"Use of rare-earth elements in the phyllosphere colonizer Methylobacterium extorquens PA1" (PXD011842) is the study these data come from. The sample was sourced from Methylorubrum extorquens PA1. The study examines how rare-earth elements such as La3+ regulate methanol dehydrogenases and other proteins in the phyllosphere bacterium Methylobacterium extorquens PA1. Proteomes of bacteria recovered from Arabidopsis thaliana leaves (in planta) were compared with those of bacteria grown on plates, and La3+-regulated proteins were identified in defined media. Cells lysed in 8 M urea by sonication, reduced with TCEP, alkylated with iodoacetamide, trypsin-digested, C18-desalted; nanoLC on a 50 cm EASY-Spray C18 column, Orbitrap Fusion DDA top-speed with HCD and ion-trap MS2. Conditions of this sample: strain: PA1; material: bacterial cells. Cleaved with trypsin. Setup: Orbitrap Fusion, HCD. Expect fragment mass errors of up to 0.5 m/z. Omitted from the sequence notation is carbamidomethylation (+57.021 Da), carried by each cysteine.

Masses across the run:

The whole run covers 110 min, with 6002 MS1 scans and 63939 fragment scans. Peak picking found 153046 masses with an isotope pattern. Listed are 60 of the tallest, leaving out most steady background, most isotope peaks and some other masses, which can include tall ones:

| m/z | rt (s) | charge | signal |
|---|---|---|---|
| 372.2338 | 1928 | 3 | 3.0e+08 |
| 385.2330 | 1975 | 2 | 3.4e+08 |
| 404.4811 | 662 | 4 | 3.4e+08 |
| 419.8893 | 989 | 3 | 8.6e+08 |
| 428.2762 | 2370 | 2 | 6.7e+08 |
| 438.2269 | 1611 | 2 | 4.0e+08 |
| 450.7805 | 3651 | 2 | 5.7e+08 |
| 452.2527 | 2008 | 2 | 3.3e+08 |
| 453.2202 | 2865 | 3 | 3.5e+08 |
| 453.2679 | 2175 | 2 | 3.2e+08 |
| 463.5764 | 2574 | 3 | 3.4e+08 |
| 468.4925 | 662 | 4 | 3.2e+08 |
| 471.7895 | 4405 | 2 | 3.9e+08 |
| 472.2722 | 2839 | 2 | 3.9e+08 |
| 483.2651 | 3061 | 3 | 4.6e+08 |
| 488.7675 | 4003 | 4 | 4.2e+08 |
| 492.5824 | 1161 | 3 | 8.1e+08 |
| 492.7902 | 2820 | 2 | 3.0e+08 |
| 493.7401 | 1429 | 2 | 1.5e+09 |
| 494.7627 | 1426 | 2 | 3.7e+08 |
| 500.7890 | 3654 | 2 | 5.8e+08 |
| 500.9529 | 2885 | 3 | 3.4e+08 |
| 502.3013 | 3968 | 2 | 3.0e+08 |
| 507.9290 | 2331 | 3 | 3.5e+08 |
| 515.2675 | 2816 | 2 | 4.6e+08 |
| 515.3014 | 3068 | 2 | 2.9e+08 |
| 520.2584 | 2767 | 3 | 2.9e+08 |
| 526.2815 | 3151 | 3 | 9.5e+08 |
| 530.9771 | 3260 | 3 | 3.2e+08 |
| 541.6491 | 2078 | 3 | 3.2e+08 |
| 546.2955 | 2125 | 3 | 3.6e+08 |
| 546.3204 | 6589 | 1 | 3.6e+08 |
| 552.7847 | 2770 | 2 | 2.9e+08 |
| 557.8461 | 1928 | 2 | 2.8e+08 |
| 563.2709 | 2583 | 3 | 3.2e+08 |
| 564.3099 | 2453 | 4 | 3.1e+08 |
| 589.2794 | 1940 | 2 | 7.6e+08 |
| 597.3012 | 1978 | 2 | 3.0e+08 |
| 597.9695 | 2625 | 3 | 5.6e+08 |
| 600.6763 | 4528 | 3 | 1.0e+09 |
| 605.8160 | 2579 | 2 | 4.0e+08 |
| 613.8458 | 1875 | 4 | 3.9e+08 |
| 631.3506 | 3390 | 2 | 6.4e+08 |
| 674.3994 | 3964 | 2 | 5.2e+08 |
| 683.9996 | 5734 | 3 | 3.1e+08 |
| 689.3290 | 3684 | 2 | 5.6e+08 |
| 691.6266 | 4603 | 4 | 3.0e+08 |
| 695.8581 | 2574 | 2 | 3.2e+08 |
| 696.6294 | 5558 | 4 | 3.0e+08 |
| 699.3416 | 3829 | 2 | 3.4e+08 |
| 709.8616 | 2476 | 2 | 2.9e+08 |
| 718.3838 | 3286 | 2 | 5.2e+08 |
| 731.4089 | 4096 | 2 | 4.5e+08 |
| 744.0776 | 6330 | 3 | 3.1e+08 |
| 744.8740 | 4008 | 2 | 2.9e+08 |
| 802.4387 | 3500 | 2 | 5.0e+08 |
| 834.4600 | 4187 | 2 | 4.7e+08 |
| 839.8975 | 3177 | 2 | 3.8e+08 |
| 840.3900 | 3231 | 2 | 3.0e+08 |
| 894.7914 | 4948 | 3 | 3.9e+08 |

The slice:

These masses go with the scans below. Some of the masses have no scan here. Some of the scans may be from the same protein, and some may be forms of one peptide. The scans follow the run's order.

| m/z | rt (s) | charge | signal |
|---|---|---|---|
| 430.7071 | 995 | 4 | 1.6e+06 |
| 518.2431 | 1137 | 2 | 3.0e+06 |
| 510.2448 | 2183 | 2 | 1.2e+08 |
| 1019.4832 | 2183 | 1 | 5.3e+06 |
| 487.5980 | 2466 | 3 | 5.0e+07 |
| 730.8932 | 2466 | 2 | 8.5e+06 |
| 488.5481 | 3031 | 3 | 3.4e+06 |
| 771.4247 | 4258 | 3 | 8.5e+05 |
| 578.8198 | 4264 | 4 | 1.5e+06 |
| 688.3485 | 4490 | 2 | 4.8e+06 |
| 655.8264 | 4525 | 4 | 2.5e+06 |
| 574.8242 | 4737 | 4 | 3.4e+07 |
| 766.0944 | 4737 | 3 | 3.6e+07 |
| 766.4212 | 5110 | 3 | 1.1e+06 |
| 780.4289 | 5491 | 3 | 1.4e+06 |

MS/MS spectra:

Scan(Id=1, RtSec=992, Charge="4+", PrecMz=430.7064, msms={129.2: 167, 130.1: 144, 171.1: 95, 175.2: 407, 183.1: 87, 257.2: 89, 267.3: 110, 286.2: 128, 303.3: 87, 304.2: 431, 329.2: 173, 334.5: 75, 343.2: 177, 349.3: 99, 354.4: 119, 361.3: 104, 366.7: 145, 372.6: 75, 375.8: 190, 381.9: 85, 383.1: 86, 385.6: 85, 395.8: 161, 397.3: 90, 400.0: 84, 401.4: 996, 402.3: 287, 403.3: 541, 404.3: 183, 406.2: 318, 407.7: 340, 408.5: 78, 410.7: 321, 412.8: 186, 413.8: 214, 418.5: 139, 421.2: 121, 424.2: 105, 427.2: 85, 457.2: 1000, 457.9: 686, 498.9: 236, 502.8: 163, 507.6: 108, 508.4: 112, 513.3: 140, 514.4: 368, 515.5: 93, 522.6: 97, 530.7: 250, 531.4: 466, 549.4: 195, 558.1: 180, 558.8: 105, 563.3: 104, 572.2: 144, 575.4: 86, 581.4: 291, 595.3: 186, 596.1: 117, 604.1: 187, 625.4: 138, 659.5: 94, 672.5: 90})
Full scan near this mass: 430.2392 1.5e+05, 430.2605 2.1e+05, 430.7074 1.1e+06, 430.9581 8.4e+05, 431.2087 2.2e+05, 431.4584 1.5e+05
Labelled peaks: 129.2 (a1); 175.2 (y1); 286.2 (b2); 304.2 (y2); 400.0 (b6++); 401.4 (b3); 402.3 (b3 isotope); 403.3 (y3); 457.2 (b7++); 513.3 (y4-H2O); 531.4 (y4); 595.3 (b9++); 659.5 (b10++)
Best match: REDQRIDM(ox)EQVER, probability 99%

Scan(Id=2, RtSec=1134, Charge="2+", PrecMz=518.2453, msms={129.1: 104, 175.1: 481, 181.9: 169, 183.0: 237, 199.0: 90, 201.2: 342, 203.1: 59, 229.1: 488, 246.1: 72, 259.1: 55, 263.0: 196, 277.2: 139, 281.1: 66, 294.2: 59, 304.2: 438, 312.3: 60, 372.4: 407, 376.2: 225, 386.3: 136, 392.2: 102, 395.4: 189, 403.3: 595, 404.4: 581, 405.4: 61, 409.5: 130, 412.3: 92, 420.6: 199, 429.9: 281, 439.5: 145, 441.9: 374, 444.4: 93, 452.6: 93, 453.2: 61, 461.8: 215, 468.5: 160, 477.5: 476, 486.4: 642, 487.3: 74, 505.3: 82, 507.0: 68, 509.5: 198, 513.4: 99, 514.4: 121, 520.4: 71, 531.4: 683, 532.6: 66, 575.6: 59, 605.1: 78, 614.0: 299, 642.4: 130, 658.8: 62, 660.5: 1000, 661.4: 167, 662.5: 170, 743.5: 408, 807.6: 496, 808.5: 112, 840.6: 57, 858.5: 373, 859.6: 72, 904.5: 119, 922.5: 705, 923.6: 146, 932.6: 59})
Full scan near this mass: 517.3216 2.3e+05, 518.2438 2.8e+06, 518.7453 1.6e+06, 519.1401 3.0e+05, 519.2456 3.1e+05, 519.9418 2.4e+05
Relative to scan 1, the neutral mass is about 684.32 Da lighter. Recurring here: scan 1's y1, y2, y3 and y4.
Labelled peaks: 175.1 (y1); 201.2 (a2); 229.1 (b2); 304.2 (y2); 376.2 (b3); 386.3 (y3-NH3); 403.3 (y3); 461.8 (y7++); 505.3 (b4); 509.5 (parent-H2O++); 513.4 (y4-H2O); 514.4 (y4-NH3); 531.4 (y4); 532.6 (y4 isotope); 642.4 (y5-H2O); 660.5 (y5); 661.4 (y5 isotope); 807.6 (y6); 808.5 (y6 isotope); 904.5 (y7-H2O); 922.5 (y7); 923.6 (y7 isotope)
Best match: IDM(ox)EQVER, probability 99%

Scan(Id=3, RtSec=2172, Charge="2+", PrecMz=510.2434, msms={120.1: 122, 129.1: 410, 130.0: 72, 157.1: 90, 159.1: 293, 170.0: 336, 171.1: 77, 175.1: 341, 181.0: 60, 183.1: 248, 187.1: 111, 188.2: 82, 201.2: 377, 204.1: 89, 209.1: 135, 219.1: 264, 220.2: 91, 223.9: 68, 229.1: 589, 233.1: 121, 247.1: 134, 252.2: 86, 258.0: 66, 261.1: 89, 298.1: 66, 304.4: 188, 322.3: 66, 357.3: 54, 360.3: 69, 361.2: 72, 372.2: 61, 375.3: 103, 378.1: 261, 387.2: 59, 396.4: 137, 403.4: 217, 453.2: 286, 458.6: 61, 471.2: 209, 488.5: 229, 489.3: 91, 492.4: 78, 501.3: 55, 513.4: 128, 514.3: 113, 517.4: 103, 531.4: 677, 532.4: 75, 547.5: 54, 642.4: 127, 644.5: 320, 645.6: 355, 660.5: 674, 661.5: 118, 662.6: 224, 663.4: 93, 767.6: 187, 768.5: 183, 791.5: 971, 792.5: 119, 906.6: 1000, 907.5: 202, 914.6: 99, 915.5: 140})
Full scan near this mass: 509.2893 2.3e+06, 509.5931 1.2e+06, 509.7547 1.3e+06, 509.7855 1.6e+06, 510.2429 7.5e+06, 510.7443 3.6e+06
Relative to scan 2, this peptide measures about 16.00 Da lighter. Recurring here: that scan's b2, y1, y2, y3, y4 and y5. Shifted by that mass: scan 2's b3 to 360.3, y6 to 791.5, y7 to 906.6.
Labelled peaks: 157.1 (y1-H2O); 175.1 (y1); 201.2 (a2); 229.1 (b2); 304.4 (y2); 360.3 (b3); 396.4 (y6++); 403.4 (y3); 501.3 (parent-H2O++); 513.4 (y4-H2O); 531.4 (y4); 532.4 (y4 isotope); 642.4 (y5-H2O); 660.5 (y5); 661.5 (y5 isotope); 791.5 (y6); 792.5 (y6 isotope); 906.6 (y7); 907.5 (y7 isotope)
Best match: IDMEQVER, probability 99%

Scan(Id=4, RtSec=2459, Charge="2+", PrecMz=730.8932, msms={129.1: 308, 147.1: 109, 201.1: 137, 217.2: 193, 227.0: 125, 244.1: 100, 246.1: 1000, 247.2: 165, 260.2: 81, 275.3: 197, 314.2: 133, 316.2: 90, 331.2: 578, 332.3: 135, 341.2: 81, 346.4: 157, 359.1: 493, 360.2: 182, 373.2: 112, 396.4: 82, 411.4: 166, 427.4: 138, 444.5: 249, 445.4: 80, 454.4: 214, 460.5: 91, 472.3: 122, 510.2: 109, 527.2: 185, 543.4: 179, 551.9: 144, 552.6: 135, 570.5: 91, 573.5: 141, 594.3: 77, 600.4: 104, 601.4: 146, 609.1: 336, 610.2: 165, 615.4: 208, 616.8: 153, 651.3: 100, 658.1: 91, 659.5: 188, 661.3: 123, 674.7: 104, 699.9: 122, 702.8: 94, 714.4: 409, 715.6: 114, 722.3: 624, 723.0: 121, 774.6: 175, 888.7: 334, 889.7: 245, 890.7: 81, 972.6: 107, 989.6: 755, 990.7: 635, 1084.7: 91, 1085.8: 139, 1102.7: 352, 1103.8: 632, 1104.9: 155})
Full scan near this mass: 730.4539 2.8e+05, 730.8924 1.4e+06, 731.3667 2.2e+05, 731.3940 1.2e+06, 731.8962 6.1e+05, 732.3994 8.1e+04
Labelled peaks: 147.1 (y1); 246.1 (b3); 275.3 (y2); 341.2 (b4-H2O); 346.4 (y3); 359.1 (b4); 454.4 (b5-H2O); 472.3 (b5); 551.9 (y10++); 573.5 (b6); 658.1 (b13++); 659.5 (y6); 702.8 (y13++); 722.3 (parent-H2O++); 774.6 (y7); 888.7 (y8); 889.7 (y8 isotope); 972.6 (y9-NH3); 989.6 (y9); 1084.7 (y10-H2O); 1102.7 (y10)
Best match: GGMILTNDEALAKK, probability 99%

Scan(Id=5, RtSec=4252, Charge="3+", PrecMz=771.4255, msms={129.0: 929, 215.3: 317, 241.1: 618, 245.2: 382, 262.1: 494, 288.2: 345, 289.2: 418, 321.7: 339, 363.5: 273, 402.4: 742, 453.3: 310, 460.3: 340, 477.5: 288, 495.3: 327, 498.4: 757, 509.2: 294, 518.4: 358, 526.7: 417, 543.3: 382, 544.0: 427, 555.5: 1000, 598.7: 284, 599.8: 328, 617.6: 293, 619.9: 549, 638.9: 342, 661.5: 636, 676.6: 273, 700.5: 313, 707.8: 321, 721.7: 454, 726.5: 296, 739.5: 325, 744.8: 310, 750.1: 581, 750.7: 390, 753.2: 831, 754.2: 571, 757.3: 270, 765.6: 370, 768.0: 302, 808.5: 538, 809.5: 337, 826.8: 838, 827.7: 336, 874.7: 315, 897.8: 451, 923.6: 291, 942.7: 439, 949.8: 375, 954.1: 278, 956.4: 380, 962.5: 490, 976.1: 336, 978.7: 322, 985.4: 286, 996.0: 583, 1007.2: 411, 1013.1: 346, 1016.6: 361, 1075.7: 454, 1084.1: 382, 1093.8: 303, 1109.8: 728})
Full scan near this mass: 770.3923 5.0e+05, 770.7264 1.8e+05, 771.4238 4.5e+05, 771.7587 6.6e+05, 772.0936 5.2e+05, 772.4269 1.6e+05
Labelled peaks: 289.2 (y3); 402.4 (y4); 453.3 (b8++); 477.5 (b4); 555.5 (y11++); 661.5 (b6); 753.2 (y15++); 765.6 (parent-H2O+++); 808.5 (b7); 809.5 (b7 isotope); 826.8 (y16++); 956.4 (b18++); 962.5 (y19++ or b9); 1075.7 (b10); 1109.8 (y11)
Best match: KFNSAIFPGLQGGPLM(ox)HVIAAK, probability 99%

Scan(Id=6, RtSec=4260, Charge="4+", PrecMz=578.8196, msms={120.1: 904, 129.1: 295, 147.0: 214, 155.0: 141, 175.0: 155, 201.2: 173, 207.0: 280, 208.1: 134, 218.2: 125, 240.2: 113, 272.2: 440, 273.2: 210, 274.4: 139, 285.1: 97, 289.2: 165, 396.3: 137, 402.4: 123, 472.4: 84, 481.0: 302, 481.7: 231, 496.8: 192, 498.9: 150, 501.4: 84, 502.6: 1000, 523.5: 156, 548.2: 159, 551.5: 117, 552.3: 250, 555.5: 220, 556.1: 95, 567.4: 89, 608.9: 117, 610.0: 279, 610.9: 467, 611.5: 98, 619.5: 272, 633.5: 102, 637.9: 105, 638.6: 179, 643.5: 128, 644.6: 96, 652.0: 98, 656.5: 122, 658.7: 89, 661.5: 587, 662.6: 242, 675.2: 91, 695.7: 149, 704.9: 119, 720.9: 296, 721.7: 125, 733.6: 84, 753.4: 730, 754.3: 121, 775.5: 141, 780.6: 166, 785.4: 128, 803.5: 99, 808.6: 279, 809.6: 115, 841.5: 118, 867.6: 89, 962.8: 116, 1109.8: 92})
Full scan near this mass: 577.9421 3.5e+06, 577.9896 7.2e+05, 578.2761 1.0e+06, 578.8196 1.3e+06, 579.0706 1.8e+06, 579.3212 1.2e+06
The same neutral mass as scan 5, in a different charge state and at about the same time. The peaks in common include scan 5's b6, b7, y3, y4, y11, y11++ and y15++.
Labelled peaks: 120.1 (imm. F); 147.0 (y1); 201.2 (y2-NH3); 218.2 (y2); 272.2 (y3-NH3); 289.2 (y3); 402.4 (y4); 501.4 (y5); 502.6 (y15+++); 548.2 (b5); 551.5 (y16+++); 555.5 (y11++); 619.5 (y12++); 638.6 (y6); 661.5 (b6); 662.6 (b6 isotope); 704.9 (y14++); 753.4 (y15++); 785.4 (y7); 808.6 (b7); 809.6 (b7 isotope); 1109.8 (y11)
Best match: KFNSAIFPGLQGGPLM(ox)HVIAAK, probability 99%

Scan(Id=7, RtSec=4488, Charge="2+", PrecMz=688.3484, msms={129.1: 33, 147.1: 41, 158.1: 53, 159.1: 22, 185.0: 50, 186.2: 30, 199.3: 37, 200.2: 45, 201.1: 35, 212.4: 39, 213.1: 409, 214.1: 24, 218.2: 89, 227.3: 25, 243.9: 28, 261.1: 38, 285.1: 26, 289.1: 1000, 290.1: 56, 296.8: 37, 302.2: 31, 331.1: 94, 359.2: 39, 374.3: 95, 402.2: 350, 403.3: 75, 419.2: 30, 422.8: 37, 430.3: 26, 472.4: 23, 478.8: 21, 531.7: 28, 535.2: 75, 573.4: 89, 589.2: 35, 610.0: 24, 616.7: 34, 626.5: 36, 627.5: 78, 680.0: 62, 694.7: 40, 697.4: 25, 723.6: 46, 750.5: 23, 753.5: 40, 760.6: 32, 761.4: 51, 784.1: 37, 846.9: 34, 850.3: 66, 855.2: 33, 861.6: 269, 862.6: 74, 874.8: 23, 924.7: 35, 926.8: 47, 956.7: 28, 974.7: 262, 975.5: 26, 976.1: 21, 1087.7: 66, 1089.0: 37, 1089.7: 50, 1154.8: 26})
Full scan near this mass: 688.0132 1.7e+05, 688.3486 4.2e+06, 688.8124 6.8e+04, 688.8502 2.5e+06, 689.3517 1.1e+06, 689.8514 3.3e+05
Labelled peaks: 129.1 (y1-H2O); 147.1 (y1); 158.1 (b2); 200.2 (y2-H2O); 218.2 (y2); 261.1 (a3); 289.1 (b3); 331.1 (y3); 374.3 (a4); 402.2 (b4 or y4); 861.6 (y8); 862.6 (y8 isotope); 974.7 (y9); 975.5 (y9 isotope); 1087.7 (y10)
Best match: (carb)-GGMILTNDEALAK, probability 85% or other, probability 15%

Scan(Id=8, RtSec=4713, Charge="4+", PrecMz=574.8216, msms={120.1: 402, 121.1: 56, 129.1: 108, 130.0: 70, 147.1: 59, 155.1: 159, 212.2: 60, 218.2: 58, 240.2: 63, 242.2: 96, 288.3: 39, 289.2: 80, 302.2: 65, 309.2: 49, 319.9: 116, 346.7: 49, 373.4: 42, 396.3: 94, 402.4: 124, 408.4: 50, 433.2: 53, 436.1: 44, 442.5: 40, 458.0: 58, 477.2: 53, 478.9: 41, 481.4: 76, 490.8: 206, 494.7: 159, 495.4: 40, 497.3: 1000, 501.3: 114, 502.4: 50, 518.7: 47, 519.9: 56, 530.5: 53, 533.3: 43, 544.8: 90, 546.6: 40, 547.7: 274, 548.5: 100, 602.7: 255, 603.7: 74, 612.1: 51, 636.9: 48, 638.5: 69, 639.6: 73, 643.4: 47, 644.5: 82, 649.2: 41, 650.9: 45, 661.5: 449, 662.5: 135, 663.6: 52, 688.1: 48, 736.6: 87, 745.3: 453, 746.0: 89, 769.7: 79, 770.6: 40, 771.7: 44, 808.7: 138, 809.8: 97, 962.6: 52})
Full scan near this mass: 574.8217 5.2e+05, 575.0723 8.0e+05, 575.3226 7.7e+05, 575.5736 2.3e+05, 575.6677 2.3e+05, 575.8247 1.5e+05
Against scan 6, the neutral mass is about 15.99 Da lighter. Recurring here: that scan's b6, b7, y1, y2, y3, y4, y5 and y6. Shifted by that mass, divided by the ion's charge: that scan's y7 to 769.7, y11++ to 547.7, y15++ to 745.3, y15+++ to 497.3.
Labelled peaks: 120.1 (imm. F); 147.1 (y1); 218.2 (y2); 289.2 (y3); 319.9 (y6++); 373.4 (b3-NH3); 402.4 (y4); 497.3 (y15+++); 501.3 (y5); 502.4 (y5 isotope); 530.5 (b5-H2O); 547.7 (y11++); 602.7 (b11++); 638.5 (y6); 644.5 (b6-NH3); 661.5 (b6); 662.5 (b6 isotope); 745.3 (y15++); 769.7 (y7); 770.6 (y7 isotope); 808.7 (b7); 962.6 (b9)
Best match: KFNSAIFPGLQGGPLMHVIAAK, probability 99%

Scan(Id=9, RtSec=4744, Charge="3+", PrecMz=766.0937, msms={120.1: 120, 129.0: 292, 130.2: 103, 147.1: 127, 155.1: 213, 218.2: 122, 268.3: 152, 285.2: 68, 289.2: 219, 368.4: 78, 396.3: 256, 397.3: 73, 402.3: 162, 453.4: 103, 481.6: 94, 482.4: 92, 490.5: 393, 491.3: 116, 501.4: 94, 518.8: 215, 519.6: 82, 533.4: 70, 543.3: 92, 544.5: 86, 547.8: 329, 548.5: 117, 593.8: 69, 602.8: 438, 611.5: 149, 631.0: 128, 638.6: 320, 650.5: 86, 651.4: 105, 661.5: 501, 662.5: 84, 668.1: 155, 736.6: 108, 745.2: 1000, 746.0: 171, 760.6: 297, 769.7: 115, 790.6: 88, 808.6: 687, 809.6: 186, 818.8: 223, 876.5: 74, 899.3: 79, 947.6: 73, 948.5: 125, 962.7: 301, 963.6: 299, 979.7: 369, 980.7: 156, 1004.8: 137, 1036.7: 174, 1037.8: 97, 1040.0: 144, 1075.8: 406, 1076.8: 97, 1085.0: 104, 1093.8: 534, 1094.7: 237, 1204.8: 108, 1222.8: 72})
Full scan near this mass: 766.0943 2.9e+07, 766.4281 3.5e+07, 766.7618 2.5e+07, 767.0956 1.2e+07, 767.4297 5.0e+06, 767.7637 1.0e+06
The same neutral mass as scan 8, in a different charge state. Shared peaks include scan 8's b9, b11++, y2, y3, y5, y6, y7 and y15++.
Labelled peaks: 120.1 (imm. F); 218.2 (y2); 289.2 (y3); 453.4 (b8++); 490.5 (y9++); 501.4 (y5); 548.5 (b5); 602.8 (b11++); 611.5 (y12++); 631.0 (b12++); 638.6 (y6); 650.5 (b13-H2O++); 661.5 (b6); 662.5 (b6 isotope); 668.1 (y13++); 745.2 (y15++); 760.6 (parent-H2O+++); 769.7 (y7); 790.6 (b7-H2O); 808.6 (b7); 809.6 (b7 isotope); 818.8 (y16++); 962.7 (b9); 979.7 (y9); 980.7 (y9 isotope); 1004.8 (b19++); 1036.7 (y10); 1037.8 (y10 isotope); 1075.8 (b21++ or b10); 1085.0 (y21++); 1093.8 (y11); 1094.7 (y11 isotope); 1204.8 (y12-NH3)
Best match: KFNSAIFPGLQGGPLMHVIAAK, probability 99%

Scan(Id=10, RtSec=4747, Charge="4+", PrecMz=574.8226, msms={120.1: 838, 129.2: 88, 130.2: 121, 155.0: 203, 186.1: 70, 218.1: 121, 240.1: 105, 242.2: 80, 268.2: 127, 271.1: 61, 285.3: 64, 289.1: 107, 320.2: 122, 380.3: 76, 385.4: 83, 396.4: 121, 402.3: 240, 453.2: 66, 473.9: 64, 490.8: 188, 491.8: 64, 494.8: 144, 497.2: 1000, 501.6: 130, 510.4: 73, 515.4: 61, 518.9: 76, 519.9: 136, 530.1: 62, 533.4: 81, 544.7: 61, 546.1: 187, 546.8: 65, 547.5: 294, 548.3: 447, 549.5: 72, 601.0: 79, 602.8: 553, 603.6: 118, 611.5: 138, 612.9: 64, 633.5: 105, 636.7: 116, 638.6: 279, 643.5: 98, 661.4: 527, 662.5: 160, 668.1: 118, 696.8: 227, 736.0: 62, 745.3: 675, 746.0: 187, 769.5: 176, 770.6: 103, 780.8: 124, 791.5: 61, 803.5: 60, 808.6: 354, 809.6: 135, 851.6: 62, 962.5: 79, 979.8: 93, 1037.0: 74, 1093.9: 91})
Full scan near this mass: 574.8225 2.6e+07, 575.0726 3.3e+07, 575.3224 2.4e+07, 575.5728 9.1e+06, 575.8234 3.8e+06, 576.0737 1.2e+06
The same neutral mass as scan 9, at another charge and at about the same time. Shared peaks include scan 9's y3, y5, y6, y7, y9, y12++, y13++ and y15++.
Labelled peaks: 120.1 (imm. F); 129.2 (y1-H2O); 130.2 (y1-NH3); 218.1 (y2); 289.1 (y3); 385.4 (y7++ or y4-NH3); 402.3 (y4); 497.2 (y15+++); 501.6 (y5); 518.9 (y10++); 546.1 (y16+++); 547.5 (y11++); 548.3 (b5); 602.8 (b11++); 611.5 (y12++); 633.5 (a6); 636.7 (y19+++); 638.6 (y6); 643.5 (b6-H2O); 661.4 (b6); 662.5 (b6 isotope); 668.1 (y13++); 696.8 (y14++); 745.3 (y15++); 769.5 (y7); 770.6 (y7 isotope); 791.5 (b7-NH3); 808.6 (b7); 809.6 (b7 isotope); 979.8 (y9)
Best match: KFNSAIFPGLQGGPLMHVIAAK, probability 99%

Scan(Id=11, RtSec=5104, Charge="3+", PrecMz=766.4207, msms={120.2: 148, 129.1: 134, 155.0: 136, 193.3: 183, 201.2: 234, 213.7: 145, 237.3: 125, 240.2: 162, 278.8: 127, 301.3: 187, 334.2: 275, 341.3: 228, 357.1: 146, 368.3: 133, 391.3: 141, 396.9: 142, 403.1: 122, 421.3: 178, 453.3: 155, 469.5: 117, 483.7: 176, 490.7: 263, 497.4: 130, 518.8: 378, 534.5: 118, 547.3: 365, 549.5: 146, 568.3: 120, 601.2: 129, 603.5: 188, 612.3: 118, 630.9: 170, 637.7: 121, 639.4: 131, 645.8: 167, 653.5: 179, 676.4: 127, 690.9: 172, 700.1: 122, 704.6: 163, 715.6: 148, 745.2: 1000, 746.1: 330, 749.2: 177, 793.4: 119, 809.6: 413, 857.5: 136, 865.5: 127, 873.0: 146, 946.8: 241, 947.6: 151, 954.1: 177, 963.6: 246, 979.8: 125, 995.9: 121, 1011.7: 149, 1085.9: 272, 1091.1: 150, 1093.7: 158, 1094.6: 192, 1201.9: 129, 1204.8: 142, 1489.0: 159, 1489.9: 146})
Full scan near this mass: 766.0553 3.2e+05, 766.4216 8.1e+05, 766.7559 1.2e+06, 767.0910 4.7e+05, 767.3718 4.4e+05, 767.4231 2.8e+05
Against scan 10, the neutral mass is about 0.98 Da heavier. Shared peaks include that scan's y9, y10++, y11++ and y15++.
Labelled peaks: 120.2 (imm. F); 129.1 (y1-H2O); 201.2 (y2-NH3); 391.3 (b3); 518.8 (y10++); 547.3 (y11++); 745.2 (y15++); 809.6 (b7); 865.5 (y8-NH3); 954.1 (y19++); 963.6 (b9); 979.8 (y9); 1011.7 (y20++); 1093.7 (y11); 1204.8 (b11); 1489.0 (y15); 1489.9 (y15 isotope)
Best match: KFN(deam)SAIFPGLQGGPLMHVIAAK, probability 60% or other, probability 40%

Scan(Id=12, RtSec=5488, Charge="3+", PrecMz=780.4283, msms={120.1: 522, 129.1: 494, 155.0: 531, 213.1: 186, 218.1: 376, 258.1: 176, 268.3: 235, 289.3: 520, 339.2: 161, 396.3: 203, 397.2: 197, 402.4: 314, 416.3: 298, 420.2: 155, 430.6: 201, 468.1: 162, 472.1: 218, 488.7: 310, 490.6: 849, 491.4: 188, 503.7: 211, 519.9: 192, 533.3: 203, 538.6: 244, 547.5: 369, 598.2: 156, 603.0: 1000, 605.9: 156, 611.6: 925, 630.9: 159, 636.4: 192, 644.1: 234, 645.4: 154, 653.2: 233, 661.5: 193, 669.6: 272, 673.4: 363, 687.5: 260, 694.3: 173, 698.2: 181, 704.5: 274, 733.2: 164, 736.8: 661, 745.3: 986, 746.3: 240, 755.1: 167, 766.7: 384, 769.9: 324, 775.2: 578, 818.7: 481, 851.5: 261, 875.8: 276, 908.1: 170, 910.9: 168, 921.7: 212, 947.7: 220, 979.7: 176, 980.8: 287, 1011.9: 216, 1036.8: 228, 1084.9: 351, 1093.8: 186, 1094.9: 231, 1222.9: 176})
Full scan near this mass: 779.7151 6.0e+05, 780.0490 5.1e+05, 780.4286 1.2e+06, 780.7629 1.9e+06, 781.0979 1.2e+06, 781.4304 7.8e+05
Labelled peaks: 120.1 (imm. F); 218.1 (y2); 289.3 (y3); 402.4 (y4); 416.3 (b3-NH3); 490.6 (y9++); 547.5 (y11++); 611.6 (y12++); 687.5 (b6-NH3); 704.5 (b6); 745.3 (y15++); 818.7 (y16++); 851.5 (b7 or b16++); 910.9 (y18++ or b17-H2O++); 979.7 (y9); 1036.8 (y10); 1084.9 (y21++); 1093.8 (y11)
Best match: (carb)-KFNSAIFPGLQGGPLMHVIAAK, probability 45% or other, probability 55%

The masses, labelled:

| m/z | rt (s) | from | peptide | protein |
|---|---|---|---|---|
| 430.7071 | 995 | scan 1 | REDQRIDM(ox)EQVER | glyA |
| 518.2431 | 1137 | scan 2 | IDM(ox)EQVER | glyA |
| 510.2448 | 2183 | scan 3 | IDMEQVER | glyA |
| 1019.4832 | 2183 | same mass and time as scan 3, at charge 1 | IDMEQVER | glyA |
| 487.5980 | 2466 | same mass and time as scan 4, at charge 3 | GGMILTNDEALAKK | glyA |
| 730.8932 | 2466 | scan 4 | GGMILTNDEALAKK | glyA |
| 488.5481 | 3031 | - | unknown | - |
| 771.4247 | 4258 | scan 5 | KFNSAIFPGLQGGPLM(ox)HVIAAK | glyA |
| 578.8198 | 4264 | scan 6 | KFNSAIFPGLQGGPLM(ox)HVIAAK | glyA |
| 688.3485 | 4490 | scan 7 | (carb)-GGMILTNDEALAK | glyA |
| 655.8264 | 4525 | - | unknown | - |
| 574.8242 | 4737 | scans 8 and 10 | KFNSAIFPGLQGGPLMHVIAAK | glyA |
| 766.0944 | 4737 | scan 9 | KFNSAIFPGLQGGPLMHVIAAK | glyA |
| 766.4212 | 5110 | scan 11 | KFN(deam)SAIFPGLQGGPLMHVIAAK (uncertain) | glyA, if the peptide is right |
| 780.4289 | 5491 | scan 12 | (carb)-KFNSAIFPGLQGGPLMHVIAAK (only a guess) | glyA, if the peptide is right |

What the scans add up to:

- Scans 1, 2, 3, 4, 5, 6, 7, 8, 9 and 10: 5 peptides of Serine hydroxymethyltransferase (glyA, A9VYW6, Methylorubrum extorquens). These scans cover residues 161-173 and 249-283 of its 434 residues. Scans 11 and 12 may belong here too.